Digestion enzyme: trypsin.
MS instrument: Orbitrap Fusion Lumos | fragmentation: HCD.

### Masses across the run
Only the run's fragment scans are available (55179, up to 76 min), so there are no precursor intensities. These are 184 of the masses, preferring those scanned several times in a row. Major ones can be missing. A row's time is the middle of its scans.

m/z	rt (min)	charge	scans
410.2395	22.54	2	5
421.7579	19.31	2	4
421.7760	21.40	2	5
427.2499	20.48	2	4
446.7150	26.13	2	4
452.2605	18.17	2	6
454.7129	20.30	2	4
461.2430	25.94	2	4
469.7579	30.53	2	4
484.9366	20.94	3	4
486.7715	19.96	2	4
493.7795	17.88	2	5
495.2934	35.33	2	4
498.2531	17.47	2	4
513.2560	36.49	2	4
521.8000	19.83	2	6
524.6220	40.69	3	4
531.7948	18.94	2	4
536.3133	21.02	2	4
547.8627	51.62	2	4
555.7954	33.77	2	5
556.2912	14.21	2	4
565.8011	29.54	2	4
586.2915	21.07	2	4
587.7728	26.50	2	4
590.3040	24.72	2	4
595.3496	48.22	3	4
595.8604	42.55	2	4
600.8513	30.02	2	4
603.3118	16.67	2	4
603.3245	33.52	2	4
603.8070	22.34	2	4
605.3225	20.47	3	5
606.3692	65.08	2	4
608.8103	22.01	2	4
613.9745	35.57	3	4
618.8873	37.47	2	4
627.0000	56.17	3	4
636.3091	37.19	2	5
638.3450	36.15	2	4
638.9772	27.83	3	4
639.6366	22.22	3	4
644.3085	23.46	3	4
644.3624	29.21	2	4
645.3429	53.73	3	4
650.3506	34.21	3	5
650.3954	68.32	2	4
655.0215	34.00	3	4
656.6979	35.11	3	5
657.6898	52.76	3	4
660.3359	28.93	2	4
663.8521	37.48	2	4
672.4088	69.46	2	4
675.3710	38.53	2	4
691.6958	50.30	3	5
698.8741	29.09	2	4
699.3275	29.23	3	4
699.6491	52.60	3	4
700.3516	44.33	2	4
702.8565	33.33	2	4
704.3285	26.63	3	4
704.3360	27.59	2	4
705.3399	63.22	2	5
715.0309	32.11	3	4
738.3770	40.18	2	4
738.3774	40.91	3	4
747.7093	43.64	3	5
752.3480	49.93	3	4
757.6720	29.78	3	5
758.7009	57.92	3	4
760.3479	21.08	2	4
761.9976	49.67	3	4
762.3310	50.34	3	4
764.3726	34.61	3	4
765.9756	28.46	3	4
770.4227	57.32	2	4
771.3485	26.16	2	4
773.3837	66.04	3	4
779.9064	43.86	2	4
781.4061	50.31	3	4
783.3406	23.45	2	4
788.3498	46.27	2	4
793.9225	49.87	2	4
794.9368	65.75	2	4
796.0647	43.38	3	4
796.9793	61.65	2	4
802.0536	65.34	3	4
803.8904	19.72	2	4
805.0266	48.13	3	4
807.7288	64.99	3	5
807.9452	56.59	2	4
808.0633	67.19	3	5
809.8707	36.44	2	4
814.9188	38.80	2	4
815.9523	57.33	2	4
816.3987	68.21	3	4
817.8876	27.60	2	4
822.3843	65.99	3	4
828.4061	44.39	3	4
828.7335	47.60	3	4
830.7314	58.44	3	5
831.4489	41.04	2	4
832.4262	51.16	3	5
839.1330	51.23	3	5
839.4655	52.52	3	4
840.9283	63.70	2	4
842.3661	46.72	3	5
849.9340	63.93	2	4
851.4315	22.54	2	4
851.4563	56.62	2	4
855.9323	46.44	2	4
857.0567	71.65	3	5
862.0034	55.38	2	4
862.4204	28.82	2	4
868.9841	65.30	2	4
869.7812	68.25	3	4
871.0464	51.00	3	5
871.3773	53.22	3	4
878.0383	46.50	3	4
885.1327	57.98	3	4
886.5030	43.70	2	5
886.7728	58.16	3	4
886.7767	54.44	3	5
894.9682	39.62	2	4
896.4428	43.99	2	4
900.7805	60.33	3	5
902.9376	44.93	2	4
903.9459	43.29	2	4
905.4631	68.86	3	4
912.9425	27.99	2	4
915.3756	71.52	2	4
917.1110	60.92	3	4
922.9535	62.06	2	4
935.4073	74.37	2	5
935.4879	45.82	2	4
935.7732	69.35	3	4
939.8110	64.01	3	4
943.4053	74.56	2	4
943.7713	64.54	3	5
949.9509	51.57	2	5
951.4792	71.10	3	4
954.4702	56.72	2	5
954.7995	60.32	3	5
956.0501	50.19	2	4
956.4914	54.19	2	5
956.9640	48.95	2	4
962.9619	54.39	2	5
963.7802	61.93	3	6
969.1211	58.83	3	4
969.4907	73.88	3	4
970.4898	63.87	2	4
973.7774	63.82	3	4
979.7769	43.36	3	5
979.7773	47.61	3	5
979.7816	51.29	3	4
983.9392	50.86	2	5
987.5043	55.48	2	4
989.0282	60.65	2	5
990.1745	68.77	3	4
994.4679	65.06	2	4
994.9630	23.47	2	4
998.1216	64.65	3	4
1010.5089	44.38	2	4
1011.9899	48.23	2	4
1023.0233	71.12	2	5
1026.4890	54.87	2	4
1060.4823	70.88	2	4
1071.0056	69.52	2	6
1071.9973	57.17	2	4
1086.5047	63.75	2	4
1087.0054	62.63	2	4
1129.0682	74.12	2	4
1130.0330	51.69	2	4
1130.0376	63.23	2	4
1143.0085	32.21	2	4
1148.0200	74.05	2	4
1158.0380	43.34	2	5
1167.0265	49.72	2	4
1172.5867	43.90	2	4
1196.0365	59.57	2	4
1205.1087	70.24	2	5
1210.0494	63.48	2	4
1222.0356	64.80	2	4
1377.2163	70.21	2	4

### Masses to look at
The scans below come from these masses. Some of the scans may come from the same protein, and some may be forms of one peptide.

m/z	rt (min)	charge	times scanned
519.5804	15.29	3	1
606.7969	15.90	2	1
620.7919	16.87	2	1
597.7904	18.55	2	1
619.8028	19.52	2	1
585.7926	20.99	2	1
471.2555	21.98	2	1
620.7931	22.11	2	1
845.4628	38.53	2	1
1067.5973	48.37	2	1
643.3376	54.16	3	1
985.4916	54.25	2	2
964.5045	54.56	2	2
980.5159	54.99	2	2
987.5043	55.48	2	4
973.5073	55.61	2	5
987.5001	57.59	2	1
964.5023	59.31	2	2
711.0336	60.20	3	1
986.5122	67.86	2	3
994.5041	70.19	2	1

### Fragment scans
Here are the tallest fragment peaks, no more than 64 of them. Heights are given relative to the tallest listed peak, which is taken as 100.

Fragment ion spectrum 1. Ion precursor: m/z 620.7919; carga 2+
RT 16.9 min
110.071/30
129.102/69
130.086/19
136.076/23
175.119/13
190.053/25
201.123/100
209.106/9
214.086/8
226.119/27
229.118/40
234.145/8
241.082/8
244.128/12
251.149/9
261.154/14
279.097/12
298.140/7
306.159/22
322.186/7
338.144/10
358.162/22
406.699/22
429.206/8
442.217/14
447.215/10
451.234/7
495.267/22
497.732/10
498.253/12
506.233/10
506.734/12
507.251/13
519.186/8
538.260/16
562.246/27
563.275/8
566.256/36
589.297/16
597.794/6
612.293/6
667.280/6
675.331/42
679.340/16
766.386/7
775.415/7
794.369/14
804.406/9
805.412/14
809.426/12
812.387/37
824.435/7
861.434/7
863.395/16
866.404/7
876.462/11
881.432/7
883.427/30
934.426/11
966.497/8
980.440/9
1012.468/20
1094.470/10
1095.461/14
Interpreted peaks:
- 261.154: y2 +NK
- 447.215: y4 +S(fo)A
- 562.246: y5 +D
- 675.331: y6 +I
- 812.387: y7 +H
- 406.699: y7^2+
- 883.427: y8 +A
- 442.217: y8^2+
- 1012.468: y9 +E
- 506.734: y9^2+
- 563.275: y10^2+ +L
- 229.118: b2 +DL
- 358.162: b3 +E
- 566.256: b5 +AH
- 679.340: b6 +I
- 794.369: b7 +D
- 980.440: b9 +S(fo)A
- 1094.470: b10 +N
- 129.102: y1-H2O
- 130.086: y1-NH3
- 244.128: y2-NH3
- 429.206: y4-H2O
- 866.404: y8-NH3
- 497.732: y9-H2O^2+
- 201.123: a2
- 538.260: a5
- 251.149: internal HI
- 322.186: internal AHI
- 338.144: internal EAH
- 110.071: H immonium
Interpretation: DLEAHIDS(fo)ANK
Probability correct: 85%
Could also be: another sequence or form [15%]

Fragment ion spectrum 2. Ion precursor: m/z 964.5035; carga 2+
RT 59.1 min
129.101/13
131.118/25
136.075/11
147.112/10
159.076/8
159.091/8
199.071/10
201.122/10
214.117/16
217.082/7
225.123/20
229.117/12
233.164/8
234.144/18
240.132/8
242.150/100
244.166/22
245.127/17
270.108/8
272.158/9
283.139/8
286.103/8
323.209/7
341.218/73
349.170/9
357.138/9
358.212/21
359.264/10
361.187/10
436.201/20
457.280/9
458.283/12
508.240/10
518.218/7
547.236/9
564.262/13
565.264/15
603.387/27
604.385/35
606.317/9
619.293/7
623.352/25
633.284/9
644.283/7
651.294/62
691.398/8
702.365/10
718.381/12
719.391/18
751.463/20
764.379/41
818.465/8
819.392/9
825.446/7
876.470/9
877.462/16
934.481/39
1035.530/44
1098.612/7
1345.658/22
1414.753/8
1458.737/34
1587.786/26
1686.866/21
Interpreted peaks:
- 147.112: y1 +K
- 234.144: y2 +S
- 349.170: y3 +D
- 436.201: y4 +S
- 564.262: y5 +Q
- 651.294: y6 +S
- 764.379: y7 +L
- 877.462: y8 +L
- 934.481: y9 +G
- 1035.530: y10 +T
- 1345.658: y13 +D(-h2o)NV
- 1458.737: y14 +L
- 1587.786: y15 +E
- 1686.866: y16 +V
- 242.150: b2 +LQ
- 341.218: b3 +V
- 129.101: y1-H2O
- 547.236: y5-NH3
- 633.284: y6-H2O
- 225.123: b2-NH3
- 323.209: b3-H2O
- 159.076: internal TG
- 201.122: internal VT
- 214.117: internal NV
- 229.117: internal VE
- 272.158: internal TGL
Interpretation: LQVELD(-h2o)NVTGLLSQSDSK
Probability correct: 85%
Could also be: another sequence or form [15%]

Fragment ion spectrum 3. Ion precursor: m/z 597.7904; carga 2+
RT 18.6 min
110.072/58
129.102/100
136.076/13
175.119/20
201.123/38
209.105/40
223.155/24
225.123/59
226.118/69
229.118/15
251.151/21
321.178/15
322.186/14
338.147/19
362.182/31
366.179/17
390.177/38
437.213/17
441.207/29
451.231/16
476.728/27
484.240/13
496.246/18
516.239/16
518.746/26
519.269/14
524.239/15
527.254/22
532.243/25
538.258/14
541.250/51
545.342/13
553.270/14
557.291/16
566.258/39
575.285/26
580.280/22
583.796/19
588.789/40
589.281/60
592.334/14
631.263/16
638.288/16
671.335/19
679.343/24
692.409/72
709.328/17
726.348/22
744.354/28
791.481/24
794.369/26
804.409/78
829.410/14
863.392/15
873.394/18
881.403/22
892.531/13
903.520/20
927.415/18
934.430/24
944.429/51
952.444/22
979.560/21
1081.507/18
Interpreted peaks: none made
Interpretation: no peptide assigned

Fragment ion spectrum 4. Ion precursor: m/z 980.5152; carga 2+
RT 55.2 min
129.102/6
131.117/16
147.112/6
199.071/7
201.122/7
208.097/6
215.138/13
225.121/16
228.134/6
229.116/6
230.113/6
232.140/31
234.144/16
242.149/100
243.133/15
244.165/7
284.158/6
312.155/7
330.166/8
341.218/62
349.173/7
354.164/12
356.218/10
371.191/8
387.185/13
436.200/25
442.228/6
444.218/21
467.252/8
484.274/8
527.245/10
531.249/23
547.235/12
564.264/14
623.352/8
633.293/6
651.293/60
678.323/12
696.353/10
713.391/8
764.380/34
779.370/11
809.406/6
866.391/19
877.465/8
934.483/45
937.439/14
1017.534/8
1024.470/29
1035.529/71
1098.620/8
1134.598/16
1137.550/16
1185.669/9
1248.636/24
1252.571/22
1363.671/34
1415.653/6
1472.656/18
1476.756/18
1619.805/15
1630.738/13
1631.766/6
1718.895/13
Compared with scan 2, this peptide measures about 32.02 Da heavier. Recurring here: that scan's y3, y4, y5, y6, y7, y8, y9 and y10. Moved by the same mass: scan 2's y15 to 1619.805, y16 to 1718.895.
Interpreted peaks:
- 147.112: y1 +K
- 234.144: y2 +S
- 349.173: y3 +D
- 436.200: y4 +S
- 564.264: y5 +Q
- 651.293: y6 +S
- 764.380: y7 +L
- 877.465: y8 +L
- 934.483: y9 +G
- 1035.529: y10 +T
- 1134.598: y11 +V
- 1248.636: y12 +N
- 1363.671: y13 +D
- 1476.756: y14 +L
- 1619.805: y15 +E(me)
- 1718.895: y16 +V
- 242.149: b2 +LQ
- 341.218: b3 +V
- 484.274: b4 +E(me)
- 129.102: y1-H2O
- 547.235: y5-NH3
- 633.293: y6-H2O
- 1017.534: y10-H2O
- 225.121: b2-NH3
- 467.252: b4-NH3
- 809.406: b7-NH3
- 201.122: internal VT
- 215.138: internal VE(me)-CO
- 228.134: internal QV
- 229.116: internal LD
- 243.133: internal VE(me)
- 356.218: internal VE(me)L
- 371.191: internal QVE(me)
- 442.228: internal LDNV
Interpretation: LQVE(me)LDNVTGLLSQSDSK
Probability correct: 90%
Could also be: nothing close

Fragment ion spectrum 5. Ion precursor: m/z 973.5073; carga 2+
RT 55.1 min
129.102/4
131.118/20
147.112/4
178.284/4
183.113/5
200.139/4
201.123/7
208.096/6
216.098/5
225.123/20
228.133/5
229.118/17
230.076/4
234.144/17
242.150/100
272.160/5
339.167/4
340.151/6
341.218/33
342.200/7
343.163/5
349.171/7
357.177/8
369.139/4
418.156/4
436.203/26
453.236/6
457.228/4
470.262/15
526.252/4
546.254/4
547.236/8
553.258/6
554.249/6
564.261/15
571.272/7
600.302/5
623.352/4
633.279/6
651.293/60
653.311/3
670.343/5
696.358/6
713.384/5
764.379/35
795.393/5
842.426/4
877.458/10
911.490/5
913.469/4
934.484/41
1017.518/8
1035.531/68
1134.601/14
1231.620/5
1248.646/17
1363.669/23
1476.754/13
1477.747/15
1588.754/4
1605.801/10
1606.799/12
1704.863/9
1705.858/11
Relative to scan 4, this peptide measures about 14.02 Da lighter. Shared peaks include that scan's y7, y8, y9, y10, y11, y12, y13 and y14. Shifted by that mass: that scan's b4 to 470.262, y15 to 1605.801, y16 to 1704.863.
Interpreted peaks:
- 147.112: y1 +K
- 234.144: y2 +S
- 349.171: y3 +D
- 436.203: y4 +S
- 564.261: y5 +Q
- 651.293: y6 +S
- 764.379: y7 +L
- 877.458: y8 +L
- 934.484: y9 +G
- 1035.531: y10 +T
- 1134.601: y11 +V
- 1248.646: y12 +N
- 1363.669: y13 +D
- 1476.754: y14 +L
- 1605.801: y15 +E
- 1704.863: y16 +V
- 242.150: b2 +LQ
- 341.218: b3 +V
- 470.262: b4 +E
- 911.490: b8
- 129.102: y1-H2O
- 546.254: y5-H2O
- 547.236: y5-NH3
- 633.279: y6-H2O
- 1017.518: y10-H2O
- 1231.620: y12-NH3
- 1588.754: y15-NH3
- 225.123: b2-NH3
- 453.236: b4-NH3
- 795.393: b7-NH3
- 183.113: internal VT-H2O
- 200.139: internal QV-CO
- 201.123: internal VT
- 216.098: internal SQ
- 228.133: internal QV
- 229.118: internal VE
- 230.076: internal DN
- 272.160: internal TGL
- 339.167: internal QVE-H2O
- 342.200: internal VEL
- 343.163: internal LDN
- 357.177: internal QVE
- 418.156: internal SQSD
- 457.228: internal VELD
- 1477.747: y14 iso1
- 1606.799: y15 iso1
- 1705.858: y16 iso1
Interpretation: LQVELDNVTGLLSQSDSK
Probability correct: 99%
Could also be: nothing close

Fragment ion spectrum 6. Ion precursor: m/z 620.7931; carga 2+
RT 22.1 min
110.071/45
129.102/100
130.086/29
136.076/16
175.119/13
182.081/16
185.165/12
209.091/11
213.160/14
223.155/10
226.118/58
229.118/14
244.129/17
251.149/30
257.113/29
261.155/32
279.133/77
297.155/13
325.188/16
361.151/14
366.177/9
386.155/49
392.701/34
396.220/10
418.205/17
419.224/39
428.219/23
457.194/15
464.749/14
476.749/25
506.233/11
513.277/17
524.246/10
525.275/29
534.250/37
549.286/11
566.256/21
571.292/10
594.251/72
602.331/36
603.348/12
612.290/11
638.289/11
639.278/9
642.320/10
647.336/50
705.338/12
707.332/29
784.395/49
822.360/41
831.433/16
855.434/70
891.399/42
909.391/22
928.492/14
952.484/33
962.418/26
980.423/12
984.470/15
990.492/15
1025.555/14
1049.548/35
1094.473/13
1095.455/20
Same precursor as scan 1, but 5 min later. A modification may sit on another residue here, which would move the fragments between the two sites. Shared peaks include that scan's b9, b10 and y2.
Interpreted peaks:
- 261.155: y2 +NK
- 419.224: y4 +SA
- 534.250: y5 +D
- 647.336: y6 +I
- 784.395: y7 +H
- 392.701: y7^2+
- 855.434: y8 +A
- 428.219: y8^2+
- 984.470: y9 +E
- 549.286: y10^2+ +L
- 257.113: b2 +(fo)-DL
- 386.155: b3 +E
- 457.194: b4 +A
- 594.251: b5 +H
- 707.332: b6 +I
- 822.360: b7 +D
- 909.391: b8 +S
- 980.423: b9 +A
- 1094.473: b10 +N
- 129.102: y1-H2O
- 130.086: y1-NH3
- 244.129: y2-NH3
- 962.418: b9-H2O
- 229.118: a2
- 566.256: a5
- 223.155: internal HI-CO
- 251.149: internal HI
- 366.177: internal HID
- 110.071: H immonium
Interpretation: (fo)-DLEAHIDSANK
Probability correct: 85%
Could also be: another sequence or form [15%]

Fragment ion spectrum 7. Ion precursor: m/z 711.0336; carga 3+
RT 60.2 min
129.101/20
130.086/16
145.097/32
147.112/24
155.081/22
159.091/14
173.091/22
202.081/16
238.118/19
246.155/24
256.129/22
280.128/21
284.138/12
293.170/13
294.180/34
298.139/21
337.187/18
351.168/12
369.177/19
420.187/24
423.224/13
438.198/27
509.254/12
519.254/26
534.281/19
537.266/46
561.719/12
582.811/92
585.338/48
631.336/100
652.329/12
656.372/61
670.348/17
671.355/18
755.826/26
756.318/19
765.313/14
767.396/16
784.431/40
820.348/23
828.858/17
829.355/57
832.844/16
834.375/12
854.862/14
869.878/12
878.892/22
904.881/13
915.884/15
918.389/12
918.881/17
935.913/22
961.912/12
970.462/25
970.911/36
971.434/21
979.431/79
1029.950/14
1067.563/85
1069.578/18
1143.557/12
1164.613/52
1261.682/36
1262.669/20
Interpreted peaks:
- 246.155: y2 +AR
- 585.338: y5 +PIE
- 293.170: y5^2+
- 656.372: y6 +A
- 784.431: y7 +Q
- 1067.563: y9 +PW
- 534.281: y9^2+
- 1164.613: y10 +P
- 582.811: y10^2+
- 1261.682: y11 +P
- 631.336: y11^2+
- 298.139: b3 +(ac)-GTP
- 369.177: b4 +A
- 767.396: y7-NH3
- 280.128: b3-H2O
- 351.168: b4-H2O
- 438.198: b5-H2O
- 537.266: b6-H2O
- 1143.557: b12-H2O
- 173.091: a2
- 238.118: internal PAS-H2O
- 256.129: internal PAS
- 284.138: internal PW
- 509.254: internal PPWQ
- 159.091: W immonium
Interpretation: (ac)-GTPASVVSEPPPWQAPIEAR
Probability correct: 90%
Could also be: nothing close

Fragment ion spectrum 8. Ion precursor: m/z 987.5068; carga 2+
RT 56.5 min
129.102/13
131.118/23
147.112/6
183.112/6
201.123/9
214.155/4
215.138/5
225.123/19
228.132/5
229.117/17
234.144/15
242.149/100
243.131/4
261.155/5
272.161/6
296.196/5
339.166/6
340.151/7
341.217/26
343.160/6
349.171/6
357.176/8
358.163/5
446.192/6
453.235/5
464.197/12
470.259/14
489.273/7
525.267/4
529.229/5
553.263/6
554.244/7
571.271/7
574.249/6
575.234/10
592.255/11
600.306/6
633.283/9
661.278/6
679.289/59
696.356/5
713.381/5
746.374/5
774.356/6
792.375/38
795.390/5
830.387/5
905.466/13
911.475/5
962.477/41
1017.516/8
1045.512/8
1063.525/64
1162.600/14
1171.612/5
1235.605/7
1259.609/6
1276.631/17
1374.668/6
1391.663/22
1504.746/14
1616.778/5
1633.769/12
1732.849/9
Against scan 5, the neutral mass is about 28.00 Da heavier. The peaks in common include scan 5's b2, b3, b4, b8, y1, y2 and y3. Shifted by that mass: that scan's y4 to 464.197, y5 to 592.255, y6 to 679.289, y7 to 792.375, y9 to 962.477.
Interpreted peaks:
- 147.112: y1 +K
- 234.144: y2 +S
- 349.171: y3 +D
- 464.197: y4 +S(fo)
- 592.255: y5 +Q
- 679.289: y6 +S
- 792.375: y7 +L
- 962.477: y9 +GL
- 1063.525: y10 +T
- 1162.600: y11 +V
- 1276.631: y12 +N
- 1391.663: y13 +D
- 1504.746: y14 +L
- 1732.849: y16 +VE
- 242.149: b2 +LQ
- 341.217: b3 +V
- 470.259: b4 +E
- 911.475: b8
- 129.102: y1-H2O
- 446.192: y4-H2O
- 574.249: y5-H2O
- 575.234: y5-NH3
- 661.278: y6-H2O
- 774.356: y7-H2O
- 1045.512: y10-H2O
- 1259.609: y12-NH3
- 225.123: b2-NH3
- 453.235: b4-NH3
- 795.390: b7-NH3
- 214.155: a2
- 183.112: internal VT-H2O
- 201.123: internal VT
- 228.132: internal QV
- 229.117: internal VE
- 272.161: internal TGL
- 339.166: internal QVE-H2O
- 340.151: internal ELD-H2O
- 343.160: internal LDN
- 357.176: internal QVE
- 358.163: internal ELD
Interpretation: LQVELDNVTGLLSQS(fo)DSK
Probability correct: 90%
Could also be: nothing close

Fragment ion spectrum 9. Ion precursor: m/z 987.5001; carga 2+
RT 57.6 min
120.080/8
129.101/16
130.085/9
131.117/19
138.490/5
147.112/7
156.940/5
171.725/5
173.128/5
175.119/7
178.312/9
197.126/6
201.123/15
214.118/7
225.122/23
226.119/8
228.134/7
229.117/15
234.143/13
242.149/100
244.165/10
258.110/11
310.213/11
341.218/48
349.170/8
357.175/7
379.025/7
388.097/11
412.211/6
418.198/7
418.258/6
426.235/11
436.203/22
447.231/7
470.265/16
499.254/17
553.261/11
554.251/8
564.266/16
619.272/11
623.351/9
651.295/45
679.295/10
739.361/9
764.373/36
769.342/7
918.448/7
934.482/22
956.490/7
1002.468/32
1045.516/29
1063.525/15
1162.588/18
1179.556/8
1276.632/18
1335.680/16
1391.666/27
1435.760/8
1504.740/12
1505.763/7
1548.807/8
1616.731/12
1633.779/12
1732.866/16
The same precursor as scan 8. A modification may sit on another residue here, which would move the fragments between the two sites. Shared peaks include that scan's y2, y3, y10, y11, y12, y13, y14 and y16.
Interpreted peaks:
- 147.112: y1 +K
- 234.143: y2 +S
- 349.170: y3 +D
- 436.203: y4 +S
- 564.266: y5 +Q
- 651.295: y6 +S
- 764.373: y7 +L
- 934.482: y9 +GL
- 1063.525: y10 +T(fo)
- 1162.588: y11 +V
- 1276.632: y12 +N
- 1391.666: y13 +D
- 1504.740: y14 +L
- 1633.779: y15 +E
- 1732.866: y16 +V
- 242.149: b2 +LQ
- 341.218: b3 +V
- 470.265: b4 +E
- 129.101: y1-H2O
- 130.085: y1-NH3
- 418.198: y4-H2O
- 1045.516: y10-H2O
- 225.122: b2-NH3
- 173.128: internal LS-CO
- 201.123: internal LS
- 214.118: internal NV
- 228.134: internal QV
- 229.117: internal VE
- 357.175: internal QVE
Interpretation: LQVELDNVT(fo)GLLSQSDSK
Probability correct: 90%
Could also be: nothing close

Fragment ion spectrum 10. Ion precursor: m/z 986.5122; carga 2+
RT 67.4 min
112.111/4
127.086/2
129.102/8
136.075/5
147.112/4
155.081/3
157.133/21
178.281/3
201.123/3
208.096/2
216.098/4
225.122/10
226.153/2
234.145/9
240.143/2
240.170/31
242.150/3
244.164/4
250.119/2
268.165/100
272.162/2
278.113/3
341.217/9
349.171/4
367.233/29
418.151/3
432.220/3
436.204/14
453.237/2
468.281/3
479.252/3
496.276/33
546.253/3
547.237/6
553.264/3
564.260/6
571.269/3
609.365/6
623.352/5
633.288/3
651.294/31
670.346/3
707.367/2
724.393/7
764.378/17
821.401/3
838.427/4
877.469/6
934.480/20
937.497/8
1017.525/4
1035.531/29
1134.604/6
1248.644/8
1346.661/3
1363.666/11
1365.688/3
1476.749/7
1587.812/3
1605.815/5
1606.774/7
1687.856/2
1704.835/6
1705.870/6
Compared with scan 5, the neutral mass is about 26.01 Da heavier. Shared peaks include that scan's y8, y9, y10, y11, y12, y13, y14 and y15. Shifted by that mass: that scan's b2 to 268.165, b3 to 367.233, b4 to 496.276, b8 to 937.497.
Interpreted peaks:
- 147.112: y1 +K
- 234.145: y2 +S
- 349.171: y3 +D
- 436.204: y4 +S
- 564.260: y5 +Q
- 651.294: y6 +S
- 764.378: y7 +L
- 877.469: y8 +L
- 934.480: y9 +G
- 1035.531: y10 +T
- 1134.604: y11 +V
- 1248.644: y12 +N
- 1363.666: y13 +D
- 1476.749: y14 +L
- 1605.815: y15 +E
- 268.165: b2 +(+26)-LQ
- 367.233: b3 +V
- 496.276: b4 +E
- 609.365: b5 +L
- 724.393: b6 +D
- 838.427: b7 +N
- 937.497: b8 +V
- 129.102: y1-H2O
- 546.253: y5-H2O
- 547.237: y5-NH3
- 633.288: y6-H2O
- 1017.525: y10-H2O
- 1687.856: y16-NH3
- 479.252: b4-NH3
- 707.367: b6-NH3
- 821.401: b7-NH3
- 112.111: a1
- 240.170: a2
- 468.281: a4
- 201.123: internal VT
- 216.098: internal SQ
- 272.162: internal TGL
Interpretation: (+26)-LQVELDNVTGLLSQSDSK
Probability correct: 75%
Could also be: another sequence or form [25%]

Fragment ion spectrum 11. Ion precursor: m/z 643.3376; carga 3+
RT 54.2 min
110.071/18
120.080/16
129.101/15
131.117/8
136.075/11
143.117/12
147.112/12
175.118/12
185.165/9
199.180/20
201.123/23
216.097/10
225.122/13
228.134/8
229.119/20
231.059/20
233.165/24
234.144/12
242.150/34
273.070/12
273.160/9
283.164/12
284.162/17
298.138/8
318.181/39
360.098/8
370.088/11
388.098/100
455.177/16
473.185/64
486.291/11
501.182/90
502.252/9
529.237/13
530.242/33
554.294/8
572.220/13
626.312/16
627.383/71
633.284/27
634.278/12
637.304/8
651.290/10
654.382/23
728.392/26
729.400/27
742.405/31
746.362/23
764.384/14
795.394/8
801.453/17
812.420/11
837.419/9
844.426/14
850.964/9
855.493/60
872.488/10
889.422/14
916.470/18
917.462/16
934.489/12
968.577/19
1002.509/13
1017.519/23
Interpreted peaks: none made
Interpretation: unknown

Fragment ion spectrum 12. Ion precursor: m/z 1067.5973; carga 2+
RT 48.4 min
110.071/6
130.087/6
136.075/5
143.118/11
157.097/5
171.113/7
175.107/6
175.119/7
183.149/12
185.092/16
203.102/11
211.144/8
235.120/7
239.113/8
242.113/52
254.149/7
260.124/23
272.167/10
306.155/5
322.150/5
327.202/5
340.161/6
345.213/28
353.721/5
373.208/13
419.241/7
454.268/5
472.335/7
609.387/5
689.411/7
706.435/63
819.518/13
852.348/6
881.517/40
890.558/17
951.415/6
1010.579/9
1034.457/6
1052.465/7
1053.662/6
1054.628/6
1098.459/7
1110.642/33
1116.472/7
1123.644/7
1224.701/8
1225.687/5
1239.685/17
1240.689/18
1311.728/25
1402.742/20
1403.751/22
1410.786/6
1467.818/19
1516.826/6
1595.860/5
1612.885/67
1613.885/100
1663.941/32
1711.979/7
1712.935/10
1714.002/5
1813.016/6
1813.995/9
Interpreted peaks:
- 175.119: y1 +R
- 272.167: y2 +P
- 881.517: y8
- 1123.644: y10 +LE
- 1224.701: y11 +T
- 1311.728: y12 +S
- 1410.786: y13 +V
- 1467.818: y14 +G
- 1663.941: y16 +PV
- 171.113: b2 +LG
- 143.118: a2
Interpretation: LGAQTPVGVSTLEPGQTLLPR
Probability correct: 99%
Could also be: nothing close

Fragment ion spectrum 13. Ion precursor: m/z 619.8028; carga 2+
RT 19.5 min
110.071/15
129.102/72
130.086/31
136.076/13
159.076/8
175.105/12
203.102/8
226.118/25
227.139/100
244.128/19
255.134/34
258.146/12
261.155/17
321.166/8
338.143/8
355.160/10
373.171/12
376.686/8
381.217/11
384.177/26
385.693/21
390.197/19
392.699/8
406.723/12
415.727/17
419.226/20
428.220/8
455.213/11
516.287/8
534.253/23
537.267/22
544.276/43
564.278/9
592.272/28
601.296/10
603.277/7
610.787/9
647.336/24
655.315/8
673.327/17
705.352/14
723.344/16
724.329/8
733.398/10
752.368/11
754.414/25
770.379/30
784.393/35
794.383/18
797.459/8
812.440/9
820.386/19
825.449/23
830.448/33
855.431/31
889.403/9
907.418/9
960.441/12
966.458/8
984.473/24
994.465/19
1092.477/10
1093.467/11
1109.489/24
Against scan 6, the neutral mass is about 1.98 Da lighter. Shared peaks include that scan's y4, y5, y6, y7, y7^2+, y8, y8^2+ and y9. Moved by the same mass: scan 6's b2 to 255.134, b3 to 384.177, b4 to 455.213, b5 to 592.272, b6 to 705.352.
Interpreted peaks:
- 261.155: y2 +NK
- 419.226: y4 +SA
- 534.253: y5 +D
- 647.336: y6 +I
- 784.393: y7 +H
- 392.699: y7^2+
- 855.431: y8 +A
- 428.220: y8^2+
- 984.473: y9 +E
- 255.134: b2 +(+26)-DL
- 384.177: b3 +E
- 455.213: b4 +A
- 592.272: b5 +H
- 705.352: b6 +I
- 820.386: b7 +D
- 907.418: b8 +S
- 129.102: y1-H2O
- 130.086: y1-NH3
- 244.128: y2-NH3
- 966.458: y9-H2O
- 889.403: b8-H2O
- 960.441: b9-H2O
- 227.139: a2
- 564.278: a5
- 159.076: internal SA
- 338.143: internal EAH
- 110.071: H immonium
Interpretation: (+26)-DLEAHIDSANK
Probability correct: 85%
Could also be: another sequence or form [15%]

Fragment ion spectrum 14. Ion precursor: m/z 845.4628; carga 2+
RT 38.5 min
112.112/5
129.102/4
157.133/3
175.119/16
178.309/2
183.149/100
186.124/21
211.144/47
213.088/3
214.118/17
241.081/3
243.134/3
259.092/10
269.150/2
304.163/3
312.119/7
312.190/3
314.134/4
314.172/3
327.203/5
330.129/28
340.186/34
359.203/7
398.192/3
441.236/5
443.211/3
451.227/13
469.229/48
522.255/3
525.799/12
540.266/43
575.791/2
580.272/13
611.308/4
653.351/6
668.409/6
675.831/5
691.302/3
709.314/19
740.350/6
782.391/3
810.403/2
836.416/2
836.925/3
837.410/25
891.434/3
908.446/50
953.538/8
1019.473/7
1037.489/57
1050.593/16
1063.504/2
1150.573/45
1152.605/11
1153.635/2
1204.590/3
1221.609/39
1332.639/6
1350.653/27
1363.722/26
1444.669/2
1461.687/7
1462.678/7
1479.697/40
Interpreted peaks:
- 175.119: y1 +R
- 359.203: y3 +PS
- 668.409: y6 +PLV
- 953.538: y9 +PST
- 1050.593: y10 +P
- 525.799: y10^2+
- 1363.722: y13 +PDT
- 214.118: b2 +NV
- 327.203: b3 +I
- 522.255: b5-NH3
- 186.124: a2
Interpretation: NVIPDTPPSTPLVPSR
Probability correct: 90%
Could also be: nothing close

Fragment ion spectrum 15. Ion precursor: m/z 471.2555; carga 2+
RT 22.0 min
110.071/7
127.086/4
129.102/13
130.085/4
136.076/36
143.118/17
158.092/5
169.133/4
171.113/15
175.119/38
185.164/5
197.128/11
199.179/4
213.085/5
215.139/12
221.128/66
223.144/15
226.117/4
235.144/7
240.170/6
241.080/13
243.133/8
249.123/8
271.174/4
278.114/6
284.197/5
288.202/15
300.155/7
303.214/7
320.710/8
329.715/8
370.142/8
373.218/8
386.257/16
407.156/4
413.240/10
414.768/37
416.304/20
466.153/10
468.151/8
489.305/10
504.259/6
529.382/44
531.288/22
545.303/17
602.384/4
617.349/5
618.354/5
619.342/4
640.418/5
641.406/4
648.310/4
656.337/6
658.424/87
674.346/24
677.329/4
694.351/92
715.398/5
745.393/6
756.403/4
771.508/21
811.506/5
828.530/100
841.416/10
Interpreted peaks:
- 175.119: y1 +R
- 545.303: y4 +QIE
- 674.346: y5 +E
- 197.128: b2 +PV
- 158.092: y1-NH3
- 656.337: y5-H2O
- 169.133: a2
- 240.170: a3
Interpretation: PVAEQIER
Probability correct: 70%
Could also be: another sequence or form [30%]

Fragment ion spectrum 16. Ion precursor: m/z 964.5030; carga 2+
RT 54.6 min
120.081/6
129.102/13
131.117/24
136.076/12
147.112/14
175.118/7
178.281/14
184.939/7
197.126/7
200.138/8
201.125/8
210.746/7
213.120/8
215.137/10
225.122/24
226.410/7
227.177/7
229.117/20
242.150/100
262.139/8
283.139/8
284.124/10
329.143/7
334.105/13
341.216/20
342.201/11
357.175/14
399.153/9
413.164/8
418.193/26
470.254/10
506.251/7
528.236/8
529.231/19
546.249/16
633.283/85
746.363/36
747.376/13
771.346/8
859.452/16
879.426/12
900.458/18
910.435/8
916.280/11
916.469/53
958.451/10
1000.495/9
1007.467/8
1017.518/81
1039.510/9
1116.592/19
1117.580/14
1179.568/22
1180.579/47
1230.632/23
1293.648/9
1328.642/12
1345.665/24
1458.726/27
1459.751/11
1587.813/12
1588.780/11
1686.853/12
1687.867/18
Interpreted peaks:
- 147.112: y1 +K
- 418.193: y4 +SD(-h2o)S
- 546.249: y5 +Q
- 633.283: y6 +S
- 746.363: y7 +L
- 859.452: y8 +L
- 916.469: y9 +G
- 1017.518: y10 +T
- 1116.592: y11 +V
- 1230.632: y12 +N
- 1345.665: y13 +D
- 1458.726: y14 +L
- 1587.813: y15 +E
- 1686.853: y16 +V
- 242.150: b2 +LQ
- 341.216: b3 +V
- 470.254: b4 +E
- 129.102: y1-H2O
- 528.236: y5-H2O
- 529.231: y5-NH3
- 1000.495: y10-NH3
- 1328.642: y13-NH3
- 225.122: b2-NH3
- 201.125: internal VT
- 227.177: internal LL
- 229.117: internal VE
- 329.143: internal DNV
- 342.201: internal VEL
- 357.175: internal QVE
- 1687.867: y16 iso1
Interpretation: LQVELDNVTGLLSQSD(-h2o)SK
Probability correct: 35%
Could also be: LQVELDNVTGLLSQS(-h2o)DSK [25%]; LQVELDNVTGLLSQSDS(-h2o)K [25%]
The peaks do not settle the modification site.

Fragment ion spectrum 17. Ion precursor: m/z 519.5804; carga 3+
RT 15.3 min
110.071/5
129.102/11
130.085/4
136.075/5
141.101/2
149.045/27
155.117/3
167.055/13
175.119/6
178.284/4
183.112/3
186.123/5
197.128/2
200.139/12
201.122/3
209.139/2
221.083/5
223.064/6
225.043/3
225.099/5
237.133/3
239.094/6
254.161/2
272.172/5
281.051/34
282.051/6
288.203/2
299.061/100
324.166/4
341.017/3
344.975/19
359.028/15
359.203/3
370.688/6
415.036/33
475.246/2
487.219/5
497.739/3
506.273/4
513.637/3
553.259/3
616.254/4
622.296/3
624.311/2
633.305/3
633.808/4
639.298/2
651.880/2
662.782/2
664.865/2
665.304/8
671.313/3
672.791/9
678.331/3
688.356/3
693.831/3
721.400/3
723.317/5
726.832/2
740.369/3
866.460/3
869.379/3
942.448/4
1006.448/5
Interpreted peaks:
- 175.119: y1 +R
- 272.172: y2 +P
- 359.203: y3 +S
- 506.273: y4 +F
- 869.379: y7 +TM(ox)D
- 1006.448: y8 +H
- 553.259: y9^2+ +V
- 665.304: y11^2+ +SH
- 688.356: b6
- 254.161: y2-H2O
- 942.448: y8-CH4SO
- 633.305: y11-CH4SO^2+
- 200.139: a2
- 110.071: H immonium
- 633.808: y11-CH4SO^2+ iso1
Interpretation: NISHVHTM(ox)DFSPR
Probability correct: 90%
Could also be: nothing close

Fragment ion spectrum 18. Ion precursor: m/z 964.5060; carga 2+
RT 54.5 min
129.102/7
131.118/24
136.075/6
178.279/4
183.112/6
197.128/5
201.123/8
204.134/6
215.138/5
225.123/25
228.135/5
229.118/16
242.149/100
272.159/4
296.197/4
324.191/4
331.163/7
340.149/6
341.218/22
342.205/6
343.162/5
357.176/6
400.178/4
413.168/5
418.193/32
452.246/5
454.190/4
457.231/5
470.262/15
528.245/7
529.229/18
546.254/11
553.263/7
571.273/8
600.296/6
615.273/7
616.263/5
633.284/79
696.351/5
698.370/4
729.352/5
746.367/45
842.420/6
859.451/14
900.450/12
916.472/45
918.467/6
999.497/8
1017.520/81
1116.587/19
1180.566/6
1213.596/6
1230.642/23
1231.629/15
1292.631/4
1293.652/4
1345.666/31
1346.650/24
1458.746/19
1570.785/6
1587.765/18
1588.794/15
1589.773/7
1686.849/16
Interpreted peaks:
- 331.163: y3 +D(-h2o)SK
- 418.193: y4 +S
- 546.254: y5 +Q
- 633.284: y6 +S
- 746.367: y7 +L
- 859.451: y8 +L
- 916.472: y9 +G
- 1017.520: y10 +T
- 1116.587: y11 +V
- 1230.642: y12 +N
- 1345.666: y13 +D
- 1458.746: y14 +L
- 1686.849: y16 +VE
- 242.149: b2 +LQ
- 341.218: b3 +V
- 470.262: b4 +E
- 698.370: b6 +LD
- 129.102: y1-H2O
- 400.178: y4-H2O
- 528.245: y5-H2O
- 529.229: y5-NH3
- 615.273: y6-H2O
- 616.263: y6-NH3
- 842.420: y8-NH3
- 999.497: y10-H2O
- 1213.596: y12-NH3
- 225.123: b2-NH3
- 324.191: b3-NH3
- 452.246: b4-H2O
- 183.112: internal VT-H2O
- 201.123: internal VT
- 228.135: internal QV
- 229.118: internal VE
- 272.159: internal TGL
- 342.205: internal VEL
- 343.162: internal LDN
- 357.176: internal QVE
- 457.231: internal VELD
Interpretation: LQVELDNVTGLLSQSD(-h2o)SK
Probability correct: 45%
Could also be: LQVELDNVTGLLSQSDS(-h2o)K [35%]; LQVELDNVTGLLSQS(-h2o)DSK [5%]
The peaks do not settle the modification site.

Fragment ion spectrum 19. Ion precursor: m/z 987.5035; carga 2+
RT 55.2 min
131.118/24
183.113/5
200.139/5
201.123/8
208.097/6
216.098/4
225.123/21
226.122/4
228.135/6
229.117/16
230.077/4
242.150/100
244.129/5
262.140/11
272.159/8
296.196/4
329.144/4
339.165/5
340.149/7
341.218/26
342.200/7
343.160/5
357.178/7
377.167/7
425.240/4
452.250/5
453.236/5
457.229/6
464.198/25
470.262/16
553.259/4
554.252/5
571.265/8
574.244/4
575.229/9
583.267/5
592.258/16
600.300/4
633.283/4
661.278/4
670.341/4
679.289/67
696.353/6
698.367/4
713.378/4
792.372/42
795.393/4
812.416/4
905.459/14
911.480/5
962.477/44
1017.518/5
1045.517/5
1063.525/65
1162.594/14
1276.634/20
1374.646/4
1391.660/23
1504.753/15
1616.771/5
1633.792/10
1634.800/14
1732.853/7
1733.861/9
The same precursor as scan 8. A modification may sit on another residue here, which would move the fragments between the two sites. Shared peaks include scan 8's y7, y9, y10, y11, y12, y13, y14 and y16.
Interpreted peaks:
- 262.140: y2 +S(fo)K
- 377.167: y3 +D
- 464.198: y4 +S
- 592.258: y5 +Q
- 679.289: y6 +S
- 792.372: y7 +L
- 905.459: y8 +L
- 962.477: y9 +G
- 1063.525: y10 +T
- 1162.594: y11 +V
- 1276.634: y12 +N
- 1391.660: y13 +D
- 1504.753: y14 +L
- 1633.792: y15 +E
- 1732.853: y16 +V
- 242.150: b2 +LQ
- 341.218: b3 +V
- 470.262: b4 +E
- 698.367: b6 +LD
- 812.416: b7 +N
- 911.480: b8 +V
- 244.129: y2-H2O
- 574.244: y5-H2O
- 575.229: y5-NH3
- 661.278: y6-H2O
- 1045.517: y10-H2O
- 1374.646: y13-NH3
- 1616.771: y15-NH3
- 225.123: b2-NH3
- 452.250: b4-H2O
- 453.236: b4-NH3
- 795.393: b7-NH3
- 183.113: internal VT-H2O
- 200.139: internal QV-CO
- 201.123: internal VT
- 216.098: internal SQ
- 228.135: internal QV
- 229.117: internal VE
- 230.077: internal DN
- 272.159: internal TGL
- 329.144: internal DNV
- 339.165: internal QVE-H2O
- 342.200: internal VEL
- 343.160: internal LDN
- 357.178: internal QVE
- 457.229: internal VELD
- 1634.800: y15 iso1
- 1733.861: y16 iso1
Interpretation: LQVELDNVTGLLSQSDS(fo)K
Probability correct: 90%
Could also be: nothing close

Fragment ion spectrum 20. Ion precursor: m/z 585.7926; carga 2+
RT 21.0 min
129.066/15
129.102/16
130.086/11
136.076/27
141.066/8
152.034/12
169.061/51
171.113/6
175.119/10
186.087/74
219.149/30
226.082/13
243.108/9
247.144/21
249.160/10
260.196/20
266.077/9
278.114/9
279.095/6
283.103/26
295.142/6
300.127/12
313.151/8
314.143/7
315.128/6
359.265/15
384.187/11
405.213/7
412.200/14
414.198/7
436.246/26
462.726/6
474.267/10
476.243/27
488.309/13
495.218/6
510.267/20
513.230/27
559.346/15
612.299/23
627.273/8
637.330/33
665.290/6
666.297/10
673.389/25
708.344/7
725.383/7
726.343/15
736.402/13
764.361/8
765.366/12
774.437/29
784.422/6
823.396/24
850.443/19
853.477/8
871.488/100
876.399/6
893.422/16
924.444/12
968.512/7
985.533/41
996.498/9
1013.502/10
Interpreted peaks:
- 243.108: y2 +HS
- 314.143: y3 +A
- 510.267: y5 +PV
- 726.343: y7 +SE
- 823.396: y8 +P
- 412.200: y8^2+
- 924.444: y9 +T
- 462.726: y9^2+
- 247.144: b2 +FV
- 219.149: a2
Interpretation: FVTPSEPVAHS
Probability correct: 90%
Could also be: nothing close

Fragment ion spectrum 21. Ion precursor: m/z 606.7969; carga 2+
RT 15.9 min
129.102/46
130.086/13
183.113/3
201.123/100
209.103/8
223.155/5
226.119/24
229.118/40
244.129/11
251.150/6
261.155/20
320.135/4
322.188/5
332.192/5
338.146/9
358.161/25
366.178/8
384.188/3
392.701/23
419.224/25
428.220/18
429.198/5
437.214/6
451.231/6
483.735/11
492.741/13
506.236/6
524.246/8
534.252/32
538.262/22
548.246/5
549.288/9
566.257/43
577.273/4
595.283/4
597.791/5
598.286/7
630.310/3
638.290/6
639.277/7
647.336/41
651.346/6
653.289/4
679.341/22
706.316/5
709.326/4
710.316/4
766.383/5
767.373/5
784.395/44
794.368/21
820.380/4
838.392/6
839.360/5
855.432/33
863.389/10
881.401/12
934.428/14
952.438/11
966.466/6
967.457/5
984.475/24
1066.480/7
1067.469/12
Against scan 13, the neutral mass is about 26.01 Da lighter. Recurring here: scan 13's y4, y5, y6, y7, y7^2+, y8, y8^2+ and y9. Shifted by that mass: scan 13's b2 to 229.118, b3 to 358.161, b4 to 429.198, b5 to 566.257, b6 to 679.341.
Interpreted peaks:
- 261.155: y2 +NK
- 332.192: y3 +A
- 419.224: y4 +S
- 534.252: y5 +D
- 647.336: y6 +I
- 784.395: y7 +H
- 392.701: y7^2+
- 855.432: y8 +A
- 428.220: y8^2+
- 984.475: y9 +E
- 492.741: y9^2+
- 549.288: y10^2+ +L
- 229.118: b2 +DL
- 358.161: b3 +E
- 429.198: b4 +A
- 566.257: b5 +H
- 679.341: b6 +I
- 794.368: b7 +D
- 881.401: b8 +S
- 952.438: b9 +A
- 1066.480: b10 +N
- 129.102: y1-H2O
- 130.086: y1-NH3
- 244.129: y2-NH3
- 630.310: y6-NH3
- 766.383: y7-H2O
- 767.373: y7-NH3
- 384.188: y7-NH3^2+
- 966.466: y9-H2O
- 483.735: y9-H2O^2+
- 548.246: b5-H2O
- 863.389: b8-H2O
- 934.428: b9-H2O
- 201.123: a2
- 538.262: a5
- 651.346: a6
- 597.791: parent-H2O^2+
- 598.286: parent-NH3^2+
- 209.103: internal AH
- 223.155: internal HI-CO
- 251.150: internal HI
- 320.135: internal EAH-H2O
- 322.188: internal AHI
- 338.146: internal EAH
- 366.178: internal HID
- 437.214: internal AHID
- 451.231: internal LEAH
Interpretation: DLEAHIDSANK
Probability correct: 99%
Could also be: nothing close

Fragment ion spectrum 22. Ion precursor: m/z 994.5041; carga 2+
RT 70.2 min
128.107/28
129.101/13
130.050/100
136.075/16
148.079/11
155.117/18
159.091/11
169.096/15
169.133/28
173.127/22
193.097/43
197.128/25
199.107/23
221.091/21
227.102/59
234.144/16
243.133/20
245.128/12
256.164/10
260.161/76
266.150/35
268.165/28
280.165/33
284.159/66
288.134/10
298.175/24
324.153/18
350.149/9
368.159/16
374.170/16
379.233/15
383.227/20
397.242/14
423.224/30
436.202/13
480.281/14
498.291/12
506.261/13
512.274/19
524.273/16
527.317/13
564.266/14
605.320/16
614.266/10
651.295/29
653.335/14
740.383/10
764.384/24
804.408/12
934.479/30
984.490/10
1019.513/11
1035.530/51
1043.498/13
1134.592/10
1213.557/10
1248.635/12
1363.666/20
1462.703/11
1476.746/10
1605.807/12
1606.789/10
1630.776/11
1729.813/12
Against scan 5, the neutral mass is about 41.99 Da heavier. Recurring here: scan 5's y7, y9, y10, y11, y12, y13, y14 and y15.
Interpreted peaks:
- 234.144: y2 +SK
- 436.202: y4 +SD
- 564.266: y5 +Q
- 651.295: y6 +S
- 764.384: y7 +L
- 934.479: y9 +GL
- 1035.530: y10 +T
- 1134.592: y11 +V
- 1248.635: y12 +N
- 1363.666: y13 +D
- 1476.746: y14 +L
- 1605.807: y15 +E
- 284.159: b2 +(ac)-LQ
- 383.227: b3 +V
- 512.274: b4 +E
- 740.383: b6 +LD
- 129.101: y1-H2O
- 266.150: b2-H2O
- 128.107: a1
- 256.164: a2
Interpretation: (ac)-LQVELDNVTGLLSQSDSK
Probability correct: 85%
Could also be: another sequence or form [15%]

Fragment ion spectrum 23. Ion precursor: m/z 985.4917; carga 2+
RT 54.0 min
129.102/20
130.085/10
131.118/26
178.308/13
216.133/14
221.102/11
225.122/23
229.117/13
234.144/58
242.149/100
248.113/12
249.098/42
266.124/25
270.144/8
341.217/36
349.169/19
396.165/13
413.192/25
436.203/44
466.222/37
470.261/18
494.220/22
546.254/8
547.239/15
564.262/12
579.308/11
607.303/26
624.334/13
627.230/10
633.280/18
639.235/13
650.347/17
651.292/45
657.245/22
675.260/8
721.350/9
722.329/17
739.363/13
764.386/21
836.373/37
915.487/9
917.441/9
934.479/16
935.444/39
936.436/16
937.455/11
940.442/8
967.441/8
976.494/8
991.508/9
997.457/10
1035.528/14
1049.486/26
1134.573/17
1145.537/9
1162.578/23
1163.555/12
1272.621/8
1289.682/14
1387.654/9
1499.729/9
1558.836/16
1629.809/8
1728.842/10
Compared with scan 5, this peptide measures about 23.97 Da heavier. Recurring here: that scan's y2, y3, y4, y5, y6, y7, y9 and y10. Shifted by that mass: scan 5's b8 to 935.444.
Interpreted peaks:
- 234.144: y2 +SK
- 349.169: y3 +D
- 436.203: y4 +S
- 564.262: y5 +Q
- 651.292: y6 +S
- 764.386: y7 +L
- 934.479: y9 +GL
- 1035.528: y10 +T
- 242.149: b2 +LQ
- 341.217: b3 +V
- 470.261: b4 +E
- 722.329: b6 +LD(al)
- 836.373: b7 +N
- 935.444: b8 +V
- 129.102: y1-H2O
- 130.085: y1-NH3
- 216.133: y2-H2O
- 546.254: y5-H2O
- 547.239: y5-NH3
- 633.280: y6-H2O
- 225.122: b2-NH3
- 229.117: internal VE
Interpretation: LQVELDNVTGLLSQSDSK with an aluminium ion in place of three protons (+23.958 Da); the site is not settled
Probability correct: 90%
Could also be: nothing close

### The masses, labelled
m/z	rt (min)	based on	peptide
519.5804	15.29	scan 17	NISHVHTM(ox)DFSPR
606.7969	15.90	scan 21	DLEAHIDSANK
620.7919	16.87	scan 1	DLEAHIDS(fo)ANK
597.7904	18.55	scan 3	unknown
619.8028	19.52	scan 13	(+26)-DLEAHIDSANK
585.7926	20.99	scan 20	FVTPSEPVAHS
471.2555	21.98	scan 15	PVAEQIER (uncertain)
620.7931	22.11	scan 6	(fo)-DLEAHIDSANK
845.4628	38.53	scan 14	NVIPDTPPSTPLVPSR
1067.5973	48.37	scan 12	LGAQTPVGVSTLEPGQTLLPR
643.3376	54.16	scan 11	unknown
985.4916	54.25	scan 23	LQVELDNVTGLLSQSDSK with an aluminium ion in place of three protons (+23.958 Da); the site is not settled
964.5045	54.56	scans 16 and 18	LQVELDNVTGLLSQSD(-h2o)SK (site uncertain)
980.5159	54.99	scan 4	LQVE(me)LDNVTGLLSQSDSK
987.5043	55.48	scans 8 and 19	LQVELDNVTGLLSQSDS(fo)K
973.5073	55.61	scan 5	LQVELDNVTGLLSQSDSK
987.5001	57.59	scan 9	LQVELDNVT(fo)GLLSQSDSK
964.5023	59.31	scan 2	LQVELD(-h2o)NVTGLLSQSDSK
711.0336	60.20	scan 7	(ac)-GTPASVVSEPPPWQAPIEAR
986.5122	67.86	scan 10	(+26)-LQVELDNVTGLLSQSDSK (uncertain)
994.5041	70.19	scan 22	(ac)-LQVELDNVTGLLSQSDSK